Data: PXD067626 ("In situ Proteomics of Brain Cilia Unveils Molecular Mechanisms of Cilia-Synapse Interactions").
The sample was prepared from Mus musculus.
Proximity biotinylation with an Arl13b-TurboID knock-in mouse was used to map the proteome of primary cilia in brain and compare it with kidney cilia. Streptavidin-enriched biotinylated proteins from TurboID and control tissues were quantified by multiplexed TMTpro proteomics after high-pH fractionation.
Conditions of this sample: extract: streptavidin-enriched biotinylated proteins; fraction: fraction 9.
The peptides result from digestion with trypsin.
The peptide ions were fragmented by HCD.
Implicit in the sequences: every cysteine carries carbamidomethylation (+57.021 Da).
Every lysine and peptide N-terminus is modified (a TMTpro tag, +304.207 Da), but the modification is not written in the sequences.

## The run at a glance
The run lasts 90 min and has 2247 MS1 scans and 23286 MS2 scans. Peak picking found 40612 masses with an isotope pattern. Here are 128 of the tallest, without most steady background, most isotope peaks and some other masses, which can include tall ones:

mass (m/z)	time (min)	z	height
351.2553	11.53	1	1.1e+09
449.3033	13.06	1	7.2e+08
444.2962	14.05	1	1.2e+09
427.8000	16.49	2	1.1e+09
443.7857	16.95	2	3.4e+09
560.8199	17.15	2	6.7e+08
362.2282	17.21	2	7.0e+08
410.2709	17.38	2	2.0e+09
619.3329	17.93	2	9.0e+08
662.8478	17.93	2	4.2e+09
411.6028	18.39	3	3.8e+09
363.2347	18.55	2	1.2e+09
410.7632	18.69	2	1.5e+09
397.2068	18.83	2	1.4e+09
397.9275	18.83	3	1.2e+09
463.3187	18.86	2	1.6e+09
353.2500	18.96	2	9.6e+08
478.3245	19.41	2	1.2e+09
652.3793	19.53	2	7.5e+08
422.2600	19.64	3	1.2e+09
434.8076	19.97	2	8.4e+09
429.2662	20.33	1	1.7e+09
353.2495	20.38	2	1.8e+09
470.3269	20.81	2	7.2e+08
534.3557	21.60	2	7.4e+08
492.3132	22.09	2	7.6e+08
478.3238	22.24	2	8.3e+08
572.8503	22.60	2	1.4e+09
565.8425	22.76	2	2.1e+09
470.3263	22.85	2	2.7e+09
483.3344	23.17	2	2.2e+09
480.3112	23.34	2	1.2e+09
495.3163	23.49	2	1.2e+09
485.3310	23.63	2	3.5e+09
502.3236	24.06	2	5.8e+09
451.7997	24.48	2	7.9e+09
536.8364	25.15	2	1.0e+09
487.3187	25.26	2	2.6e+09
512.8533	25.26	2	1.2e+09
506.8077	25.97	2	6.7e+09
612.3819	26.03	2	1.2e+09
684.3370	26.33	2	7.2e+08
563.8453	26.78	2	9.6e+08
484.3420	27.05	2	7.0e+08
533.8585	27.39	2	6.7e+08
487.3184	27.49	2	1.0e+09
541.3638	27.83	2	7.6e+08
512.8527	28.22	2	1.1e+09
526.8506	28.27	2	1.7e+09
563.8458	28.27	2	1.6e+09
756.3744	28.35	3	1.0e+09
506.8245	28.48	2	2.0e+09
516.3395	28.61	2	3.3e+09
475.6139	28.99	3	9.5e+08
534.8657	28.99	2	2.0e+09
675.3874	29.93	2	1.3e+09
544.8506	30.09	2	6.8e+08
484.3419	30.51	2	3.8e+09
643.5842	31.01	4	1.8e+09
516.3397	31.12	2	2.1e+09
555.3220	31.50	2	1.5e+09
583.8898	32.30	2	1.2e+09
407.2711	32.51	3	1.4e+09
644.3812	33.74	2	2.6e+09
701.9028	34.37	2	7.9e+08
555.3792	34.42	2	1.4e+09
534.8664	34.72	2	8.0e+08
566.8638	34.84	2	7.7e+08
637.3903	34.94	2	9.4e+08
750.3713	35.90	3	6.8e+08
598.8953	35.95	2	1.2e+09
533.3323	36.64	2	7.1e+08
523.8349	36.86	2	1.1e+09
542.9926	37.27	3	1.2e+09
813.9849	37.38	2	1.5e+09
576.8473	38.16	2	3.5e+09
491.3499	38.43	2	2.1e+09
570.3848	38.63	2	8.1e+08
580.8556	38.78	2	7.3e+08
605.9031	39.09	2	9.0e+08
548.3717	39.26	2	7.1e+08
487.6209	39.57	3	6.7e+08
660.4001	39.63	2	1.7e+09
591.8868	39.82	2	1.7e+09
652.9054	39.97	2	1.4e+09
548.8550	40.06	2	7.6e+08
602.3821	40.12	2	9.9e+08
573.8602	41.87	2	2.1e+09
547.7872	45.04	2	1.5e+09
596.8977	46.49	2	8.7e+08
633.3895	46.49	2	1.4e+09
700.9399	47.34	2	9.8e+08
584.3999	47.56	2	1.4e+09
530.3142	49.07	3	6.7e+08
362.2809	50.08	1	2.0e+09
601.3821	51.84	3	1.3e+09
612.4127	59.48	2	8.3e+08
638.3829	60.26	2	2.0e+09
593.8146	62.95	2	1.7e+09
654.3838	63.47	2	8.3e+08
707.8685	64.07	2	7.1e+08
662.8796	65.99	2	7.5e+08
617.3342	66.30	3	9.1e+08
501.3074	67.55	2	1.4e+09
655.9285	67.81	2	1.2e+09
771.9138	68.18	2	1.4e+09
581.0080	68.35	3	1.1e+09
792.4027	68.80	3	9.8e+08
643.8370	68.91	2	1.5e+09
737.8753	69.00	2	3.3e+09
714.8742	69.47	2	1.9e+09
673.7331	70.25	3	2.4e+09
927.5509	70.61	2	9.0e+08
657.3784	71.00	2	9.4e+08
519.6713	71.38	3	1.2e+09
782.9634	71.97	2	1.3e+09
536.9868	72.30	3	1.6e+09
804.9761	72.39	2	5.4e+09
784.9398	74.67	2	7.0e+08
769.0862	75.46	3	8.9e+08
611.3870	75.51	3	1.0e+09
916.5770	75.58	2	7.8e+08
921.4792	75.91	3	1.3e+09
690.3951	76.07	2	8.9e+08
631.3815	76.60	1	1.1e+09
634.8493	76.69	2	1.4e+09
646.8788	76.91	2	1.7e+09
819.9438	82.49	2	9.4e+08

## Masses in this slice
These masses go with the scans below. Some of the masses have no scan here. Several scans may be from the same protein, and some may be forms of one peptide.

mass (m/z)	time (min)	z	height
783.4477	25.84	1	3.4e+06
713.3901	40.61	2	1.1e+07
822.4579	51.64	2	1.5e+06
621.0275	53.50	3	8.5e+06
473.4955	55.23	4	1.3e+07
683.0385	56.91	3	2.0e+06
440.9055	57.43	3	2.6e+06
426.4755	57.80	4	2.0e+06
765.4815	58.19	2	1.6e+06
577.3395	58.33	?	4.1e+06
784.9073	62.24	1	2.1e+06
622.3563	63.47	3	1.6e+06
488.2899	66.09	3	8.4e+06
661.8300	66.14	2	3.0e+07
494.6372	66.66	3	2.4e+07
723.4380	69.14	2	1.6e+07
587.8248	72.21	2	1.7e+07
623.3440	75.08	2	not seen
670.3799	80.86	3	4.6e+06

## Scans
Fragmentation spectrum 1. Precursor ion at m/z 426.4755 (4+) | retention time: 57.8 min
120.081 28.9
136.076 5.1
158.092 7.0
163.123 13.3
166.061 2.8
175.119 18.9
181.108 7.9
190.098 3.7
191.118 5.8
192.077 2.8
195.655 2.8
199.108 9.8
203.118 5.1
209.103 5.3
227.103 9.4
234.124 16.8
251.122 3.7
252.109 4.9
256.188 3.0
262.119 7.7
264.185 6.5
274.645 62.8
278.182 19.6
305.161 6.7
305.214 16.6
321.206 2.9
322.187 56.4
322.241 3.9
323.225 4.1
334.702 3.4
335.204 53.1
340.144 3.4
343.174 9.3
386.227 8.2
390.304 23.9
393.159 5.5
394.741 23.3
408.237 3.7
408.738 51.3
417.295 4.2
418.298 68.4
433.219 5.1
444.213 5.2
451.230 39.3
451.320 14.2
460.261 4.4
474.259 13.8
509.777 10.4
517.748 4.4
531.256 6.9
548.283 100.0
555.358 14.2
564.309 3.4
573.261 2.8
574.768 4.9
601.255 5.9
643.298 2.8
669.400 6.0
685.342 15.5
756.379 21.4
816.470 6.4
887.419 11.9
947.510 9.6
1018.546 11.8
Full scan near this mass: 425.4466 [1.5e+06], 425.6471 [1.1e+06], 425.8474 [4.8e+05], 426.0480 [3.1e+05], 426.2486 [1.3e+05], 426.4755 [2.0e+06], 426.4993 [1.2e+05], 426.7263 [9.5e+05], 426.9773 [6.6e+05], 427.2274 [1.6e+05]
Ion assignments: {"175.119": "y1", "322.187": "y2", "451.230": "y3", "548.283": "y4", "274.645": "y4²⁺", "685.342": "y5", "343.174": "y5²⁺", "756.379": "y6", "887.419": "y7", "444.213": "y7²⁺", "517.748": "y8²⁺", "574.768": "y9²⁺", "643.298": "y10²⁺", "418.298": "b1", "555.358": "b2", "278.182": "b2²⁺", "669.400": "b3", "335.204": "b3²⁺", "816.470": "b4", "408.738": "b4²⁺", "947.510": "b5", "474.259": "b5²⁺", "1018.546": "b6", "509.777": "b6²⁺", "158.092": "y1-NH3", "305.161": "y2-NH3", "433.219": "y3-H2O", "531.256": "y4-NH3", "390.304": "a1", "181.108": "internal AH-CO", "199.108": "internal PE-CO", "209.103": "internal AH", "227.103": "internal PE", "234.124": "internal NF-CO", "252.109": "internal HN", "262.119": "internal NF", "340.144": "internal MAH", "393.159": "internal NFM", "120.081": "imm. F", "305.214": "tag ion"}
Likeliest peptide: IHNFMAHPEFR (0.99)
Protein: Plasma membrane calcium-transporting ATPase 2 (Atp2b2, Q9R0K7)

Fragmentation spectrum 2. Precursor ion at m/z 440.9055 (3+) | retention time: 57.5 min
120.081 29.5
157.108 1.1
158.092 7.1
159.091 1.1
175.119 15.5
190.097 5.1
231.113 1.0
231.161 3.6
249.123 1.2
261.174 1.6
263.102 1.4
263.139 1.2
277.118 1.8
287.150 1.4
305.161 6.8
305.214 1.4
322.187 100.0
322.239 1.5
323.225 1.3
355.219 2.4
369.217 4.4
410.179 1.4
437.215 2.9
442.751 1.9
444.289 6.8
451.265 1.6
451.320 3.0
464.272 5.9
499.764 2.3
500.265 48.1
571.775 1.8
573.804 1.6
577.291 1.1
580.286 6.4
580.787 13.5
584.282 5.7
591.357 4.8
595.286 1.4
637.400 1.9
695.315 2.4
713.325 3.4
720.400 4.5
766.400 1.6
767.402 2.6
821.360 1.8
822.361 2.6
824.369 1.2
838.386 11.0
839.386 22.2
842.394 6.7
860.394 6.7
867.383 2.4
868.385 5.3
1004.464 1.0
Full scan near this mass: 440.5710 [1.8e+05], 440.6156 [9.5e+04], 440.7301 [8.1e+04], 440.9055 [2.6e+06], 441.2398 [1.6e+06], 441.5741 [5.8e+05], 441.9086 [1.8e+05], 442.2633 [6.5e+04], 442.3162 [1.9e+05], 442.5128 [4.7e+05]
Ion assignments: {"175.119": "y1", "322.187": "y2", "437.215": "y3", "584.282": "y4", "713.325": "y5", "860.394": "y6", "231.161": "b1²⁺", "369.217": "b3²⁺", "442.751": "b4²⁺", "500.265": "b5²⁺", "573.804": "b6²⁺", "157.108": "y1-H2O", "158.092": "y1-NH3", "305.161": "y2-NH3", "695.315": "y5-H2O", "591.357": "b2-NH3", "720.400": "b3-NH3", "249.123": "internal FE-CO", "263.102": "internal FD", "277.118": "internal FE", "120.081": "imm. F", "305.214": "tag ion"}
Likeliest peptide: RFEFDFR (0.99)
Protein: GRB10-interacting GYF protein 2 (Gigyf2, Q6Y7W8)

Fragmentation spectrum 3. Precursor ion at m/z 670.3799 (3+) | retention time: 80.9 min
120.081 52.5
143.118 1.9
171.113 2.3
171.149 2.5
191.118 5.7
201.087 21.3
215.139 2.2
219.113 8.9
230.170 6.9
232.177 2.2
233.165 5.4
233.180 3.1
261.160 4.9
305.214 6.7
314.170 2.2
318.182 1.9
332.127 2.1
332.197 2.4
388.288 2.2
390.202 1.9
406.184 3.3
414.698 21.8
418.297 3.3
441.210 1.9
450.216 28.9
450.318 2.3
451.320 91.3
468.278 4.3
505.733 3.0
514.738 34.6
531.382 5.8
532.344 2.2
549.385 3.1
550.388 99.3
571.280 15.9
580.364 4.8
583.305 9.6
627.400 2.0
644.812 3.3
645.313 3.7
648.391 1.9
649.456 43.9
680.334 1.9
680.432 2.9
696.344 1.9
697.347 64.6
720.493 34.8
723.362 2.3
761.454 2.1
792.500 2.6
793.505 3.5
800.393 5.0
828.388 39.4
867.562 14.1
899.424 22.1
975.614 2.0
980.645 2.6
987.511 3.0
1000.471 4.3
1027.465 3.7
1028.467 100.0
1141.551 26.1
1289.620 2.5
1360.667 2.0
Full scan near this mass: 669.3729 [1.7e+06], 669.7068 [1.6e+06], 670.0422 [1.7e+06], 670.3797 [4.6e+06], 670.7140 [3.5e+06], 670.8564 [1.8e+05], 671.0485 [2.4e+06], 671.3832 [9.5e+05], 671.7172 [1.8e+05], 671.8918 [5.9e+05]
Ion assignments: none made
Likeliest peptide: not identified

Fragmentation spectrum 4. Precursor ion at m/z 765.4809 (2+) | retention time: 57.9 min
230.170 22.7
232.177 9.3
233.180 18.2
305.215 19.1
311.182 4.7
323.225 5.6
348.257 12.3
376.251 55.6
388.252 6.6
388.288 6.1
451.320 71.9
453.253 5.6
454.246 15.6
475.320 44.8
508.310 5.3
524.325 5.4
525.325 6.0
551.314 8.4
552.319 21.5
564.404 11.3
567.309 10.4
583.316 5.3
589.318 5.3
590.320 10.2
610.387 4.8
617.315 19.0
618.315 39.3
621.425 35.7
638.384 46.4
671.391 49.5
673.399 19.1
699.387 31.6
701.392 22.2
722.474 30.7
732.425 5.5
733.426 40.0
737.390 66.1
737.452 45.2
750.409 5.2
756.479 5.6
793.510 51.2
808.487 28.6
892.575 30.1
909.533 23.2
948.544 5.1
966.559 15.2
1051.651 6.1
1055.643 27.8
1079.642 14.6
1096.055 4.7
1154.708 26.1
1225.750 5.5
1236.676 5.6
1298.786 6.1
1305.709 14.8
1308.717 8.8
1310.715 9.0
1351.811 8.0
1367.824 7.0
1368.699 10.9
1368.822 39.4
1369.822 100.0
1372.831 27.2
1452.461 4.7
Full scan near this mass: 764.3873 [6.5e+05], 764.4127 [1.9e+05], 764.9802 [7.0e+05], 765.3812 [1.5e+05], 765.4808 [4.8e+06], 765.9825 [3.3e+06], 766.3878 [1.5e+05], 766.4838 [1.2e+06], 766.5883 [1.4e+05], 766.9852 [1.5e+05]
Ion assignments: {"451.320": "y1", "564.404": "y2", "621.425": "y3", "722.474": "y4", "793.510": "y5", "892.575": "y6", "1055.643": "y7", "1154.708": "y8", "376.251": "b1", "475.320": "b2", "638.384": "b3", "737.452": "b4", "808.487": "b5", "909.533": "b6", "966.559": "b7", "1079.642": "b8", "388.252": "y5-H2O²⁺", "948.544": "b7-H2O", "348.257": "a1", "610.387": "a3", "1051.651": "a8", "756.479": "prec-H2O²⁺", "305.215": "tag ion"}
Likeliest peptide: AVYVATGLK (0.99)
Protein: Calcium uptake protein 3, mitochondrial (Micu3, Q9CTY5)

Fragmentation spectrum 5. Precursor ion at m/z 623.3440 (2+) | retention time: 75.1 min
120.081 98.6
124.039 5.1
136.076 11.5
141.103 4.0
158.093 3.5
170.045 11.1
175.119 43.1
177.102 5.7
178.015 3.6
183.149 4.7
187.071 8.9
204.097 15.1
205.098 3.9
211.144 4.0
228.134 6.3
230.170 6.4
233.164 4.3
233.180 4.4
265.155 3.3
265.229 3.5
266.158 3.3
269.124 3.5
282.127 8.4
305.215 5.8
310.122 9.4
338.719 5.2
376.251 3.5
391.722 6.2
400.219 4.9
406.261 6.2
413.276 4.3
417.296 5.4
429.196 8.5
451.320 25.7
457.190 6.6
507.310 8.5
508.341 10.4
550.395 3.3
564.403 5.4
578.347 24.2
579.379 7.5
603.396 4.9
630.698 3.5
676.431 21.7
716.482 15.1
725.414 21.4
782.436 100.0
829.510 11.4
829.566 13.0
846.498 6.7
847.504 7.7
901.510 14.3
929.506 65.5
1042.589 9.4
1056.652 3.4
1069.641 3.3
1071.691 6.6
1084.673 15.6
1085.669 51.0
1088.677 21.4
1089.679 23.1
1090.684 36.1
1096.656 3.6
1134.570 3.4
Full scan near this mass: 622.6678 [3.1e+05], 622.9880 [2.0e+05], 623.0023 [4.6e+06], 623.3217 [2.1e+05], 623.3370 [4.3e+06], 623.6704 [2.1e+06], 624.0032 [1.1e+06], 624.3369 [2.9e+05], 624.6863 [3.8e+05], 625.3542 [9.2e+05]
Ion assignments: {"204.097": "y2", "406.261": "b1", "507.310": "b2", "578.347": "b3", "725.414": "b4", "782.436": "b5", "929.506": "b6", "1042.589": "b7", "187.071": "y2-NH3", "901.510": "a6", "177.102": "internal FG-CO", "205.098": "internal FG", "228.134": "internal LN", "120.081": "imm. F", "305.215": "tag ion"}
Likeliest peptide: TTAFGFLNA (0.99)
Protein: Synaptic vesicle glycoprotein 2A (Sv2a, Q9JIS5)

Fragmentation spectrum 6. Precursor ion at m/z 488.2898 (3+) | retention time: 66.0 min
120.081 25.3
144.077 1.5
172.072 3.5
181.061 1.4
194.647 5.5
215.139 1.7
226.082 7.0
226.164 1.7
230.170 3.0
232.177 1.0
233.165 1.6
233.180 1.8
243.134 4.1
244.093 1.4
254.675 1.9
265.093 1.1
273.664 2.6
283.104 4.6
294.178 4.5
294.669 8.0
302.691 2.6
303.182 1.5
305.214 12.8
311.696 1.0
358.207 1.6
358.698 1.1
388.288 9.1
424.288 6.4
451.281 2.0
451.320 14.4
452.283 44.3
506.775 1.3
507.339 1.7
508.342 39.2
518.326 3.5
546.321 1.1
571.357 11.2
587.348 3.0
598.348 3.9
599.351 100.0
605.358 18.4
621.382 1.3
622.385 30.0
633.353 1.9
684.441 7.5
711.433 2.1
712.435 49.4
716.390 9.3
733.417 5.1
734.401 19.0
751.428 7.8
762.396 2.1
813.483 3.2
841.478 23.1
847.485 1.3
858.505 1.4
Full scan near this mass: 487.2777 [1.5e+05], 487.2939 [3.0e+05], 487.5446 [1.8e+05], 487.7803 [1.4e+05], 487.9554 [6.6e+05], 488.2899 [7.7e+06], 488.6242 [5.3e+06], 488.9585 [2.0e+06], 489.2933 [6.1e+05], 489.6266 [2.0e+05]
Ion assignments: {"451.320": "y1", "226.164": "y1²⁺", "508.342": "y2", "254.675": "y2²⁺", "622.385": "y3", "311.696": "y3²⁺", "751.428": "y4", "452.283": "b1", "599.351": "b2", "712.435": "b3", "841.478": "b4", "605.358": "y3-NH3", "303.182": "y3-NH3²⁺", "733.417": "y4-H2O", "734.401": "y4-NH3", "847.485": "y5-NH3", "424.288": "a1", "571.357": "a2", "684.441": "a3", "813.483": "a4", "144.077": "internal NG-CO", "172.072": "internal NG", "215.139": "internal LE-CO", "226.082": "internal EN-H2O", "243.134": "internal LE", "244.093": "internal EN", "120.081": "imm. F", "305.214": "tag ion"}
Likeliest peptide: FFLENGK (0.99)
Protein: Synaptic vesicle glycoprotein 2A (Sv2a, Q9JIS5)

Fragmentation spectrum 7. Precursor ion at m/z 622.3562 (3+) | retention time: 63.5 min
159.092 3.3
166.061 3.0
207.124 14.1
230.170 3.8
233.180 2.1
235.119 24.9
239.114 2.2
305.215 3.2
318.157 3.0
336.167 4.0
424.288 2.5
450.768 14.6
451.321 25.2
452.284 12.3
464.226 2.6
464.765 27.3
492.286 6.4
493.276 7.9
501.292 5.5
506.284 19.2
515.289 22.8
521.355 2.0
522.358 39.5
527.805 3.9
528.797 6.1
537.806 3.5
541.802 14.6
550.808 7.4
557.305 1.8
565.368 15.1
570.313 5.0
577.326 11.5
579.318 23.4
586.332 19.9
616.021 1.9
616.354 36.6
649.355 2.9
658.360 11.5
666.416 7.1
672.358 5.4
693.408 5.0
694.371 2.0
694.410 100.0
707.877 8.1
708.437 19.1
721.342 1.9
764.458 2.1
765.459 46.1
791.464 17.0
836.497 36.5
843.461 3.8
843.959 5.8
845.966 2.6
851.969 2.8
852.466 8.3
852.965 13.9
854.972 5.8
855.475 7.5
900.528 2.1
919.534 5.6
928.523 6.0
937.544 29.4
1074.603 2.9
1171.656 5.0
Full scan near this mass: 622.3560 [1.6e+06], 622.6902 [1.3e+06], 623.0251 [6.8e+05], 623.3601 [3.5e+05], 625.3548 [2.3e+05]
Ion assignments: {"451.321": "y1", "522.358": "y2", "708.437": "y3", "765.459": "y4", "836.497": "y5", "937.544": "y6", "1074.603": "y7", "537.806": "y7²⁺", "1171.656": "y8", "586.332": "y8²⁺", "452.284": "b1", "565.368": "b2", "694.410": "b3", "791.464": "b4", "928.523": "b5", "464.765": "b5²⁺", "515.289": "b6²⁺", "550.808": "b7²⁺", "579.318": "b8²⁺", "672.358": "b9²⁺", "707.877": "b10²⁺", "919.534": "y6-H2O", "528.797": "y7-H2O²⁺", "577.326": "y8-H2O²⁺", "506.284": "b6-H2O²⁺", "541.802": "b7-H2O²⁺", "570.313": "b8-H2O²⁺", "424.288": "a1", "666.416": "a3", "900.528": "a5", "616.354": "prec-H2O³⁺", "207.124": "internal PH-CO", "235.119": "internal PH", "239.114": "internal HT", "318.157": "internal PHT-H2O", "336.167": "internal PHT", "464.226": "internal PHTAG", "159.092": "imm. W", "305.215": "tag ion"}
Likeliest peptide: FLEPHTAGWAK (0.99)
Protein: Kinesin-like protein KIF1A (Kif1a, P33173)

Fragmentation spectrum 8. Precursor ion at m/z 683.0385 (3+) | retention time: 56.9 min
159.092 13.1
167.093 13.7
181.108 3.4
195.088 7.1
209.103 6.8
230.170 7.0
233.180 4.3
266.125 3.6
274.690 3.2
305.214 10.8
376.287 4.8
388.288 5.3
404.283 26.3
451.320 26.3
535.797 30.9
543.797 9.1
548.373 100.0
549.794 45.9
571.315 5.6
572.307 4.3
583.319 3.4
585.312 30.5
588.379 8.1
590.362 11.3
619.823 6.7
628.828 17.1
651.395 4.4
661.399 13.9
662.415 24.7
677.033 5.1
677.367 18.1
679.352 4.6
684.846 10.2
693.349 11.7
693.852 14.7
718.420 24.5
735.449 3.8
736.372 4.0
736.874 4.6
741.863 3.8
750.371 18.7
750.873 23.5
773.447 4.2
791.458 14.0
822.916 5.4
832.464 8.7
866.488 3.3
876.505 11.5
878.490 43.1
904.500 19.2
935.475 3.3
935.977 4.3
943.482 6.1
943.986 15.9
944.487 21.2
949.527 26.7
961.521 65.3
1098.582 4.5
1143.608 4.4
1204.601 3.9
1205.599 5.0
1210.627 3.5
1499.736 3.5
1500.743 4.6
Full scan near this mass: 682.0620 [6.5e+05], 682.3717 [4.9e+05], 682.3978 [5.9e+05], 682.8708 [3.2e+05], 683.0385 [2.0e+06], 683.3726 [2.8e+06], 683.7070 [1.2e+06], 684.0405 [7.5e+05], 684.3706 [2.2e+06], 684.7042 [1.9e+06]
Ion assignments: {"451.320": "y1", "548.373": "y2", "274.690": "y2²⁺", "662.415": "y3", "791.458": "y4", "878.490": "y5", "949.527": "y6", "543.797": "y7²⁺", "1143.608": "y8", "572.307": "y8²⁺", "693.852": "y10²⁺", "404.283": "b1", "590.362": "b2", "661.399": "b3", "718.420": "b4", "904.500": "b5", "961.521": "b6", "1098.582": "b7", "549.794": "b7²⁺", "585.312": "b8²⁺", "628.828": "b9²⁺", "693.349": "b10²⁺", "1499.736": "b11", "750.371": "b11²⁺", "773.447": "y4-H2O", "684.846": "y10-H2O²⁺", "619.823": "b9-H2O²⁺", "741.863": "b11-NH3²⁺", "376.287": "a1", "876.505": "a5", "677.033": "prec-H2O³⁺", "677.367": "prec-NH3³⁺", "167.093": "internal GH-CO", "181.108": "internal HA-CO", "195.088": "internal GH", "209.103": "internal HA", "266.125": "internal GHA", "159.092": "imm. W", "305.214": "tag ion", "750.873": "b11²⁺ isotope", "1500.743": "b11 isotope"}
Likeliest peptide: VWAGWGHASENPK (0.99)
Protein: Acetyl-CoA carboxylase 1 (Acaca, Q5SWU9) (or a close relative)

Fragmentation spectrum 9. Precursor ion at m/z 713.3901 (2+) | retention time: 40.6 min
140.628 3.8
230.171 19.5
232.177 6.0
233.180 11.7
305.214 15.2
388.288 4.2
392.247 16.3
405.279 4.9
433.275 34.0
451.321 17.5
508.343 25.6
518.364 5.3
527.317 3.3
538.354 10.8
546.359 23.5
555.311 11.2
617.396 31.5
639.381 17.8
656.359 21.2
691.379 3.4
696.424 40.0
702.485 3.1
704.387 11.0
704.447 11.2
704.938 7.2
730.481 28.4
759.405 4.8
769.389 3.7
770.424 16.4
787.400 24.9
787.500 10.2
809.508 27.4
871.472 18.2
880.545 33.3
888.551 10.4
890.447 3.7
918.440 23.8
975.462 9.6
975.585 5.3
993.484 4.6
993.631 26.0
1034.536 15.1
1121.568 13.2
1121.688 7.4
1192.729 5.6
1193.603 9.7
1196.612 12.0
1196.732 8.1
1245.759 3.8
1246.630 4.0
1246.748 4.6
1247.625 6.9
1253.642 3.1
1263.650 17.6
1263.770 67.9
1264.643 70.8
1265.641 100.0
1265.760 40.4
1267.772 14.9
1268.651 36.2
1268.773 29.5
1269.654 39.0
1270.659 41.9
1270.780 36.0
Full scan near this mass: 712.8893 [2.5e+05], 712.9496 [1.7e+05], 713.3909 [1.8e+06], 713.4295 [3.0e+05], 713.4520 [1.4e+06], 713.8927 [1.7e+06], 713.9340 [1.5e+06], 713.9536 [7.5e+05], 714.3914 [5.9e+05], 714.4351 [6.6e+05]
Ion assignments: {"451.321": "y1", "508.343": "y2", "639.381": "y3", "770.424": "y4", "871.472": "y5", "1034.536": "y6", "392.247": "b1", "555.311": "b2", "656.359": "b3", "787.400": "b4", "918.440": "b5", "975.462": "b6", "769.389": "b4-H2O", "527.317": "a2", "759.405": "a4", "890.447": "a5", "704.387": "prec-H2O²⁺", "305.214": "tag ion"}
Likeliest peptide: SYTMMGK (0.99)
Protein: Kinesin-like protein KIF1A (Kif1a, P33173) (or a close relative)

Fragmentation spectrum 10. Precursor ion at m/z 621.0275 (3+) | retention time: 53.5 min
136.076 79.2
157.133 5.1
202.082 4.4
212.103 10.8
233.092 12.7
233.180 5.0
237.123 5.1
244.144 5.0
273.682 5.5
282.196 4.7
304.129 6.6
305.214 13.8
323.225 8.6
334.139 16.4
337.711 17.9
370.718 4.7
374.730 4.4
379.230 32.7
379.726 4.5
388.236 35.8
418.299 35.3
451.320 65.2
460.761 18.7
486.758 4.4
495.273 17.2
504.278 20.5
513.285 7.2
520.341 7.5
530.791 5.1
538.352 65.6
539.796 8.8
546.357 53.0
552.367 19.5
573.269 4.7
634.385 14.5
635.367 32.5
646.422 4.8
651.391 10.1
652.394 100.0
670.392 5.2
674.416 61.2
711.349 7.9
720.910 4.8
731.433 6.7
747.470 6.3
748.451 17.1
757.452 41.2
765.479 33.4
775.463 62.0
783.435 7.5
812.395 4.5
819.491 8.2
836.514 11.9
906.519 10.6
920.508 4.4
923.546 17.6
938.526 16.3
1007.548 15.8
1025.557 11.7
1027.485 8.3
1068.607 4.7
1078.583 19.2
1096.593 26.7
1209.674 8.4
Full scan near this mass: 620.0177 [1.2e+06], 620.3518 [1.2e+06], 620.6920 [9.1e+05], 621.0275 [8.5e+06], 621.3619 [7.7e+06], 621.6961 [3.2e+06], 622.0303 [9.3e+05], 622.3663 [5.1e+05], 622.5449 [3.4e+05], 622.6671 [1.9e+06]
Ion assignments: {"451.320": "y1", "538.352": "y2", "652.394": "y3", "765.479": "y4", "836.514": "y5", "923.546": "y6", "418.299": "b1", "546.357": "b2", "674.416": "b3", "775.463": "b4", "938.526": "b5", "1025.557": "b6", "1096.593": "b7", "1209.674": "b8", "520.341": "y2-H2O", "634.385": "y3-H2O", "635.367": "y3-NH3", "747.470": "y4-H2O", "748.451": "y4-NH3", "374.730": "y4-NH3²⁺", "819.491": "y5-NH3", "906.519": "y6-NH3", "1068.607": "y7-H2O", "757.452": "b4-H2O", "920.508": "b5-H2O", "1007.548": "b6-H2O", "1078.583": "b7-H2O", "646.422": "a3", "202.082": "internal NS", "136.076": "imm. Y", "305.214": "tag ion"}
Likeliest peptide: LQQTYSALNSK (0.99)
Protein: Ras GTPase-activating-like protein IQGAP1 (Iqgap1, Q9JKF1)

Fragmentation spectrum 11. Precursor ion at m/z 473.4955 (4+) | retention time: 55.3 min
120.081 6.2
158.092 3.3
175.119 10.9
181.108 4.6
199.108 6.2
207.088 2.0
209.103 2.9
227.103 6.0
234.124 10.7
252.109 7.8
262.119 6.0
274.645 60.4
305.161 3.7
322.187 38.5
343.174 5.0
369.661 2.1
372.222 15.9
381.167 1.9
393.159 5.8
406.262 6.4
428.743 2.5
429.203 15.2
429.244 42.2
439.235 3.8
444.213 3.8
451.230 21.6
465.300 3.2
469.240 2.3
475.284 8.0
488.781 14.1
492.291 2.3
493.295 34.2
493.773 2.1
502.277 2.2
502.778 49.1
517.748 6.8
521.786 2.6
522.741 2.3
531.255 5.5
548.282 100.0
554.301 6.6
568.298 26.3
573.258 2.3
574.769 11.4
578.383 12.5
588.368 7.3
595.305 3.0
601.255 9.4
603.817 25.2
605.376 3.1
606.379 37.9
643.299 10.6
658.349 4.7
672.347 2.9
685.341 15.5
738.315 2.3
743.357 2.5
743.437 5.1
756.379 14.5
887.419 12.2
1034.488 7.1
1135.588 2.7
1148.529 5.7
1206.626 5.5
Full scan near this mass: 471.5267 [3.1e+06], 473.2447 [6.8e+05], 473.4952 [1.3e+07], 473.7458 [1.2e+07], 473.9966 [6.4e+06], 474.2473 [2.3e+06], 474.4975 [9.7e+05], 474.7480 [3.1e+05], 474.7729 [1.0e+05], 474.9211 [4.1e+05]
Against scan 1, this peptide measures about 188.08 Da heavier. Recurring here: scan 1's y5, y5²⁺, y6, y7, y7²⁺, y8²⁺, y9²⁺ and y10²⁺. Shifted by that mass, divided by the ion's charge: scan 1's b1 to 606.379 (b3 here), b2 to 743.437 (b4 here), b2²⁺ to 372.222 (b4²⁺ here), b3²⁺ to 429.244 (b5²⁺ here), b4²⁺ to 502.778 (b6²⁺ here).
Ion assignments: {"175.119": "y1", "322.187": "y2", "451.230": "y3", "548.282": "y4", "274.645": "y4²⁺", "685.341": "y5", "343.174": "y5²⁺", "756.379": "y6", "887.419": "y7", "444.213": "y7²⁺", "1034.488": "y8", "517.748": "y8²⁺", "1148.529": "y9", "574.769": "y9²⁺", "643.299": "y10²⁺", "429.203": "y10³⁺", "743.357": "y12²⁺", "406.262": "b1", "493.295": "b2", "606.379": "b3", "743.437": "b4", "372.222": "b4²⁺", "429.244": "b5²⁺", "502.778": "b6²⁺", "1135.588": "b7", "568.298": "b7²⁺", "1206.626": "b8", "603.817": "b8²⁺", "672.347": "b9²⁺", "158.092": "y1-NH3", "305.161": "y2-NH3", "531.255": "y4-NH3", "475.284": "b2-H2O", "588.368": "b3-H2O", "493.773": "b6-H2O²⁺", "595.305": "b8-NH3²⁺", "465.300": "a2", "578.383": "a3", "469.240": "prec-NH3⁴⁺", "181.108": "internal AH-CO", "199.108": "internal PE-CO", "209.103": "internal AH", "227.103": "internal PE", "234.124": "internal NF-CO", "252.109": "internal HN", "262.119": "internal NF", "393.159": "internal NFM", "120.081": "imm. F"}
Likeliest peptide: TSIHNFMAHPEFR (0.99)
Protein: Plasma membrane calcium-transporting ATPase 2 (Atp2b2, Q9R0K7)

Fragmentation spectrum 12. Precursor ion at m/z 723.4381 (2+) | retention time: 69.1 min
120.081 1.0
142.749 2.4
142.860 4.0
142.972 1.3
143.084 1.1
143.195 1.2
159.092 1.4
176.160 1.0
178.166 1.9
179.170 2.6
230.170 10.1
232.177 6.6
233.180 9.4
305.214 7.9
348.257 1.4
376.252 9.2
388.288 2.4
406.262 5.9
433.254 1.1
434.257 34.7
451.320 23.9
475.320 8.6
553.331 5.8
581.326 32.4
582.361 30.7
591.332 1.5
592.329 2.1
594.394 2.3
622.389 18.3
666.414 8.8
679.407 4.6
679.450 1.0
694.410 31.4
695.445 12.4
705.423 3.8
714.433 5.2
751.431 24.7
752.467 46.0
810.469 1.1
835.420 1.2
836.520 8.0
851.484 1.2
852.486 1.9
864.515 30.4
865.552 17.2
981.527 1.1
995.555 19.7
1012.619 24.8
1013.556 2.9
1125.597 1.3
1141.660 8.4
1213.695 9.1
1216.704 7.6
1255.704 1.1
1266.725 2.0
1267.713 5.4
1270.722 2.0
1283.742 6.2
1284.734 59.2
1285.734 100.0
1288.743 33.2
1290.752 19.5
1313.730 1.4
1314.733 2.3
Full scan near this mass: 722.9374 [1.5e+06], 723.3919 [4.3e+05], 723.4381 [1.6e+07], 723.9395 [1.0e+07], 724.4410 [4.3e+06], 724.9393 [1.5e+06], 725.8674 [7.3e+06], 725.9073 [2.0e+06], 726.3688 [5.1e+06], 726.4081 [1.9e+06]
Ion assignments: {"451.320": "y1", "582.361": "y2", "695.445": "y3", "752.467": "y4", "865.552": "y5", "1012.619": "y6", "434.257": "b1", "581.326": "b2", "694.410": "b3", "751.431": "b4", "864.515": "b5", "995.555": "b6", "406.262": "a1", "553.331": "a2", "666.414": "a3", "836.520": "a5", "714.433": "prec-H2O²⁺", "120.081": "imm. F", "305.214": "tag ion"}
Likeliest peptide: EFIGIMK (0.99)
Protein: Calcium uptake protein 3, mitochondrial (Micu3, Q9CTY5)

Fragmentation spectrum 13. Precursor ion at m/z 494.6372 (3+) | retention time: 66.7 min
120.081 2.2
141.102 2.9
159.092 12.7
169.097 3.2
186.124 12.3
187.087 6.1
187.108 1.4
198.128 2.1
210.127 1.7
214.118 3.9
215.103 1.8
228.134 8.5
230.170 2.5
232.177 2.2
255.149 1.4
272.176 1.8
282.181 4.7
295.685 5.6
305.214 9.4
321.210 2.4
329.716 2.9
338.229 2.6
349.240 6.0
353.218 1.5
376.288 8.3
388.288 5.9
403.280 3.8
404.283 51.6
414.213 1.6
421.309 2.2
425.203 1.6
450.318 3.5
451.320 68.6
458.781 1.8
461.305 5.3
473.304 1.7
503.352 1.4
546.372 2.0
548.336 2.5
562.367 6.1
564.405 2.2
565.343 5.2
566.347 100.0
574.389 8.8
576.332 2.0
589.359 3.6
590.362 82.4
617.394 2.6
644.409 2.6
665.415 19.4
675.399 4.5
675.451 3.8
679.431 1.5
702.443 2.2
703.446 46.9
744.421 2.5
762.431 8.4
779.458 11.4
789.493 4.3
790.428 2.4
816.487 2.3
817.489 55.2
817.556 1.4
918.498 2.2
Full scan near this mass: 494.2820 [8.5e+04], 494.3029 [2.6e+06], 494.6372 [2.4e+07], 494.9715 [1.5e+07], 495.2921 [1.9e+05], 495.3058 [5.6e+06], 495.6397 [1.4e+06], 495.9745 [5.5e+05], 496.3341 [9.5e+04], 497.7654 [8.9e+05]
Ion assignments: {"451.320": "y1", "566.347": "y2", "665.415": "y3", "779.458": "y4", "404.283": "b1", "590.362": "b2", "703.446": "b3", "817.489": "b4", "548.336": "y2-H2O", "762.431": "y4-NH3", "376.288": "a1", "562.367": "a2", "675.451": "a3", "789.493": "a4", "186.124": "internal NV-CO", "187.108": "internal VD-CO", "214.118": "internal NV", "215.103": "internal VD", "228.134": "internal LN", "414.213": "internal WLN", "159.092": "imm. W", "305.214": "tag ion"}
Likeliest peptide: VWLNVDK (0.98)
Protein: Inositol polyphosphate-4-phosphatase type I A (Inpp4a, Q9EPW0)

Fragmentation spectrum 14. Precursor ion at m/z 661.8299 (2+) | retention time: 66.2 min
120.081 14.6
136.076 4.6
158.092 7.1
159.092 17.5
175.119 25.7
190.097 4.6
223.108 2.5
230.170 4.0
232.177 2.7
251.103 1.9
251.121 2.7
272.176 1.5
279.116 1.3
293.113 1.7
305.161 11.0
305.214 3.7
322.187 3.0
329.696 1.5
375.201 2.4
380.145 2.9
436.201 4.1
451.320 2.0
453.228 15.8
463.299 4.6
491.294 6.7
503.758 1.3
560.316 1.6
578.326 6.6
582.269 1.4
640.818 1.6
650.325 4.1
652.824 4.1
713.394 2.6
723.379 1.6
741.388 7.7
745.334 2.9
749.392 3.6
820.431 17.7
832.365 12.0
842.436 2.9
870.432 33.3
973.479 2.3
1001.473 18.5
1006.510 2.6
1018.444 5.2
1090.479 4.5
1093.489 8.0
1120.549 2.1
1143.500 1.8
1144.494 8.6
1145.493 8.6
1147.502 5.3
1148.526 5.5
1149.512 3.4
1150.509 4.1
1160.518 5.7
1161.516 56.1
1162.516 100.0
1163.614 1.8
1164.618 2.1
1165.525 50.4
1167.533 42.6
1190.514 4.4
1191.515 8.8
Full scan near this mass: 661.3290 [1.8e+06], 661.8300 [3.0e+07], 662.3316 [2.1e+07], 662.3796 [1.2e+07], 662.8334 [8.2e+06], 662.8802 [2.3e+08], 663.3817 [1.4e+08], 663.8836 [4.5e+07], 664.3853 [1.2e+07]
Ion assignments: {"175.119": "y1", "322.187": "y2", "453.228": "y3", "582.269": "y4", "745.334": "y5", "832.365": "y6", "491.294": "b1", "578.326": "b2", "741.388": "b3", "870.432": "b4", "1001.473": "b5", "158.092": "y1-NH3", "305.161": "y2-NH3", "436.201": "y3-NH3", "560.316": "b2-H2O", "723.379": "b3-H2O", "463.299": "a1", "713.394": "a3", "842.436": "a4", "973.479": "a5", "652.824": "prec-H2O²⁺", "380.145": "internal SYE", "120.081": "imm. F", "136.076": "imm. Y", "159.092": "imm. W", "305.214": "tag ion"}
Likeliest peptide: WSYEMFR (0.99)
Protein: Acetyl-CoA carboxylase 1 (Acaca, Q5SWU9)

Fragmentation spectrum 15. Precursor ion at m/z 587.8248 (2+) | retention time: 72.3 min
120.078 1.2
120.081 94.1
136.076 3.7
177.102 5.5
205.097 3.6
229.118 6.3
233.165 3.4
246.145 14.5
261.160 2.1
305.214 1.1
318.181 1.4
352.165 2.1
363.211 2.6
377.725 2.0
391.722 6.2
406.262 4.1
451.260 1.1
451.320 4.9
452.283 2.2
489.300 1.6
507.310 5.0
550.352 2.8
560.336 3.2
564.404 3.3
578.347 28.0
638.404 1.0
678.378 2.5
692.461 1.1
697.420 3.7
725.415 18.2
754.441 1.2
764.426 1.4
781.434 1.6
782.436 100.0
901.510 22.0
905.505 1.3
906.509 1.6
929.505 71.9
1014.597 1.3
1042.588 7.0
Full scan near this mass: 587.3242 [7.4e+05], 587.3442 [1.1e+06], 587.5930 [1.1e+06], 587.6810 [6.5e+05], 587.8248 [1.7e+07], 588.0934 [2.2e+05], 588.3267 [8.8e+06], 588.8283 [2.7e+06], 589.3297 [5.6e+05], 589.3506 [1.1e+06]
Compared with scan 5, this peptide measures about 71.04 Da lighter. Shared peaks include scan 5's b1, b2, b3, b4, b5, b6 and b7.
Ion assignments: {"246.145": "y2", "406.262": "b1", "507.310": "b2", "578.347": "b3", "725.415": "b4", "782.436": "b5", "929.505": "b6", "1042.588": "b7", "229.118": "y2-NH3", "489.300": "b2-H2O", "560.336": "b3-H2O", "764.426": "b5-H2O", "550.352": "a3", "697.420": "a4", "754.441": "a5", "901.510": "a6", "1014.597": "a7", "177.102": "internal FG-CO", "205.097": "internal FG", "233.165": "internal FL-CO", "261.160": "internal FL", "318.181": "internal GFL", "352.165": "internal FGF", "120.081": "imm. F", "305.214": "tag ion"}
Likeliest peptide: TTAFGFLN (0.99)
Protein: Synaptic vesicle glycoprotein 2A (Sv2a, Q9JIS5)

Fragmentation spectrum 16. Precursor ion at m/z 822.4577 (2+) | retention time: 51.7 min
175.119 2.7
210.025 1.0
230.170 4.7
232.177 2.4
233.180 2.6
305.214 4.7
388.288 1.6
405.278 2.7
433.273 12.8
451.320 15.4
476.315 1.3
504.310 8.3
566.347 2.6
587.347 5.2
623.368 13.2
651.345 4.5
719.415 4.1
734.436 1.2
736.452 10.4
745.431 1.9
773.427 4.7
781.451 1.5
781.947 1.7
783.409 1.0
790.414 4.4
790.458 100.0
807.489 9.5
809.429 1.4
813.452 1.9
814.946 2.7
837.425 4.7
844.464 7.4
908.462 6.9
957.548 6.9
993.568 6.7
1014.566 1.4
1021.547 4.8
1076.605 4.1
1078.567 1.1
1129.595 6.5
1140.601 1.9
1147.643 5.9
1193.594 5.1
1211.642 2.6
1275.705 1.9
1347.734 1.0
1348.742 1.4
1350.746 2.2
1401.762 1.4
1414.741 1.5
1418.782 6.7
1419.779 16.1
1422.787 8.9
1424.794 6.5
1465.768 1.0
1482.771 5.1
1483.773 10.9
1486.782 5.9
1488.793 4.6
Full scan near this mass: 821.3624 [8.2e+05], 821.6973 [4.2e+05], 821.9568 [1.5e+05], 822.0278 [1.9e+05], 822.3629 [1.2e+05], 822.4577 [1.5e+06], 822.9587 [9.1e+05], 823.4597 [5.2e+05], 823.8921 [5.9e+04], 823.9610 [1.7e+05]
Ion assignments: {"451.320": "y1", "566.347": "y2", "623.368": "y3", "736.452": "y4", "807.489": "y5", "993.568": "y6", "1140.601": "y7", "1211.642": "y8", "433.273": "b1", "504.310": "b2", "651.345": "b3", "837.425": "b4", "908.462": "b5", "1021.547": "b6", "1078.567": "b7", "1193.594": "b8", "790.458": "y5-NH3", "1076.605": "y7-CH4SO", "1147.643": "y8-CH4SO", "587.347": "b3-CH4SO", "773.427": "b4-CH4SO", "844.464": "b5-CH4SO", "957.548": "b6-CH4SO", "1014.566": "b7-CH4SO", "1129.595": "b8-CH4SO", "405.278": "a1", "476.315": "a2", "809.429": "a4", "813.452": "prec-H2O²⁺", "305.214": "tag ion"}
Likeliest peptide: QAM(+15.99)WALGDK (0.99)
Protein: Acetyl-CoA carboxylase 1 (Acaca, Q5SWU9)

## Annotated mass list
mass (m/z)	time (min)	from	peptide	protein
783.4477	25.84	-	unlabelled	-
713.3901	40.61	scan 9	SYTMMGK	Kif1a (or a close relative)
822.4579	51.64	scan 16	QAM(+15.99)WALGDK	Acaca
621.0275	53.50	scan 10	LQQTYSALNSK	Iqgap1
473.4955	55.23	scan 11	TSIHNFMAHPEFR	Atp2b2
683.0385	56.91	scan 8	VWAGWGHASENPK	Acaca (or a close relative)
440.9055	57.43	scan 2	RFEFDFR	Gigyf2
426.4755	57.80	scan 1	IHNFMAHPEFR	Atp2b2
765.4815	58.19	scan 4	AVYVATGLK	Micu3
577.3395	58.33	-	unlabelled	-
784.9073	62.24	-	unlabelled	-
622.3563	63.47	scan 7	FLEPHTAGWAK	Kif1a
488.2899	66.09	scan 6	FFLENGK	Sv2a
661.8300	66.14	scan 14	WSYEMFR	Acaca
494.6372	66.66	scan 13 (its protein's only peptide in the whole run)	VWLNVDK	Inpp4a (rests on one peptide)
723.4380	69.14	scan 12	EFIGIMK	Micu3
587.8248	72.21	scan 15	TTAFGFLN	Sv2a
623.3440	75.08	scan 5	TTAFGFLNA	Sv2a
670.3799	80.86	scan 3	unlabelled	-

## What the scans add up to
- Scans 1 and 11: 2 peptides of Plasma membrane calcium-transporting ATPase 2 (Atp2b2, Q9R0K7). These scans cover residues 1117-1129 of its 1198 residues.
- Scans 4 and 12: 2 peptides of Calcium uptake protein 3, mitochondrial (Micu3, Q9CTY5). These scans cover residues 454-462 and 487-493 of its 523 residues.
- Scans 5, 6 and 15: 3 peptides of Synaptic vesicle glycoprotein 2A (Sv2a, Q9JIS5). These scans cover residues 360-366 and 683-691 of its 742 residues.
- Scans 7 and 9: 2 peptides of Kinesin-like protein KIF1A (Kif1a, P33173). These scans cover residues 104-110 and 1589-1599 of its 1695 residues. 1 of the peptides could also come from a close relative.
- Scans 8, 14 and 16: 3 peptides of Acetyl-CoA carboxylase 1 (Acaca, Q5SWU9). These scans cover residues 139-145, 204-216 and 234-242 of its 2345 residues. 1 of the peptides could also come from a close relative.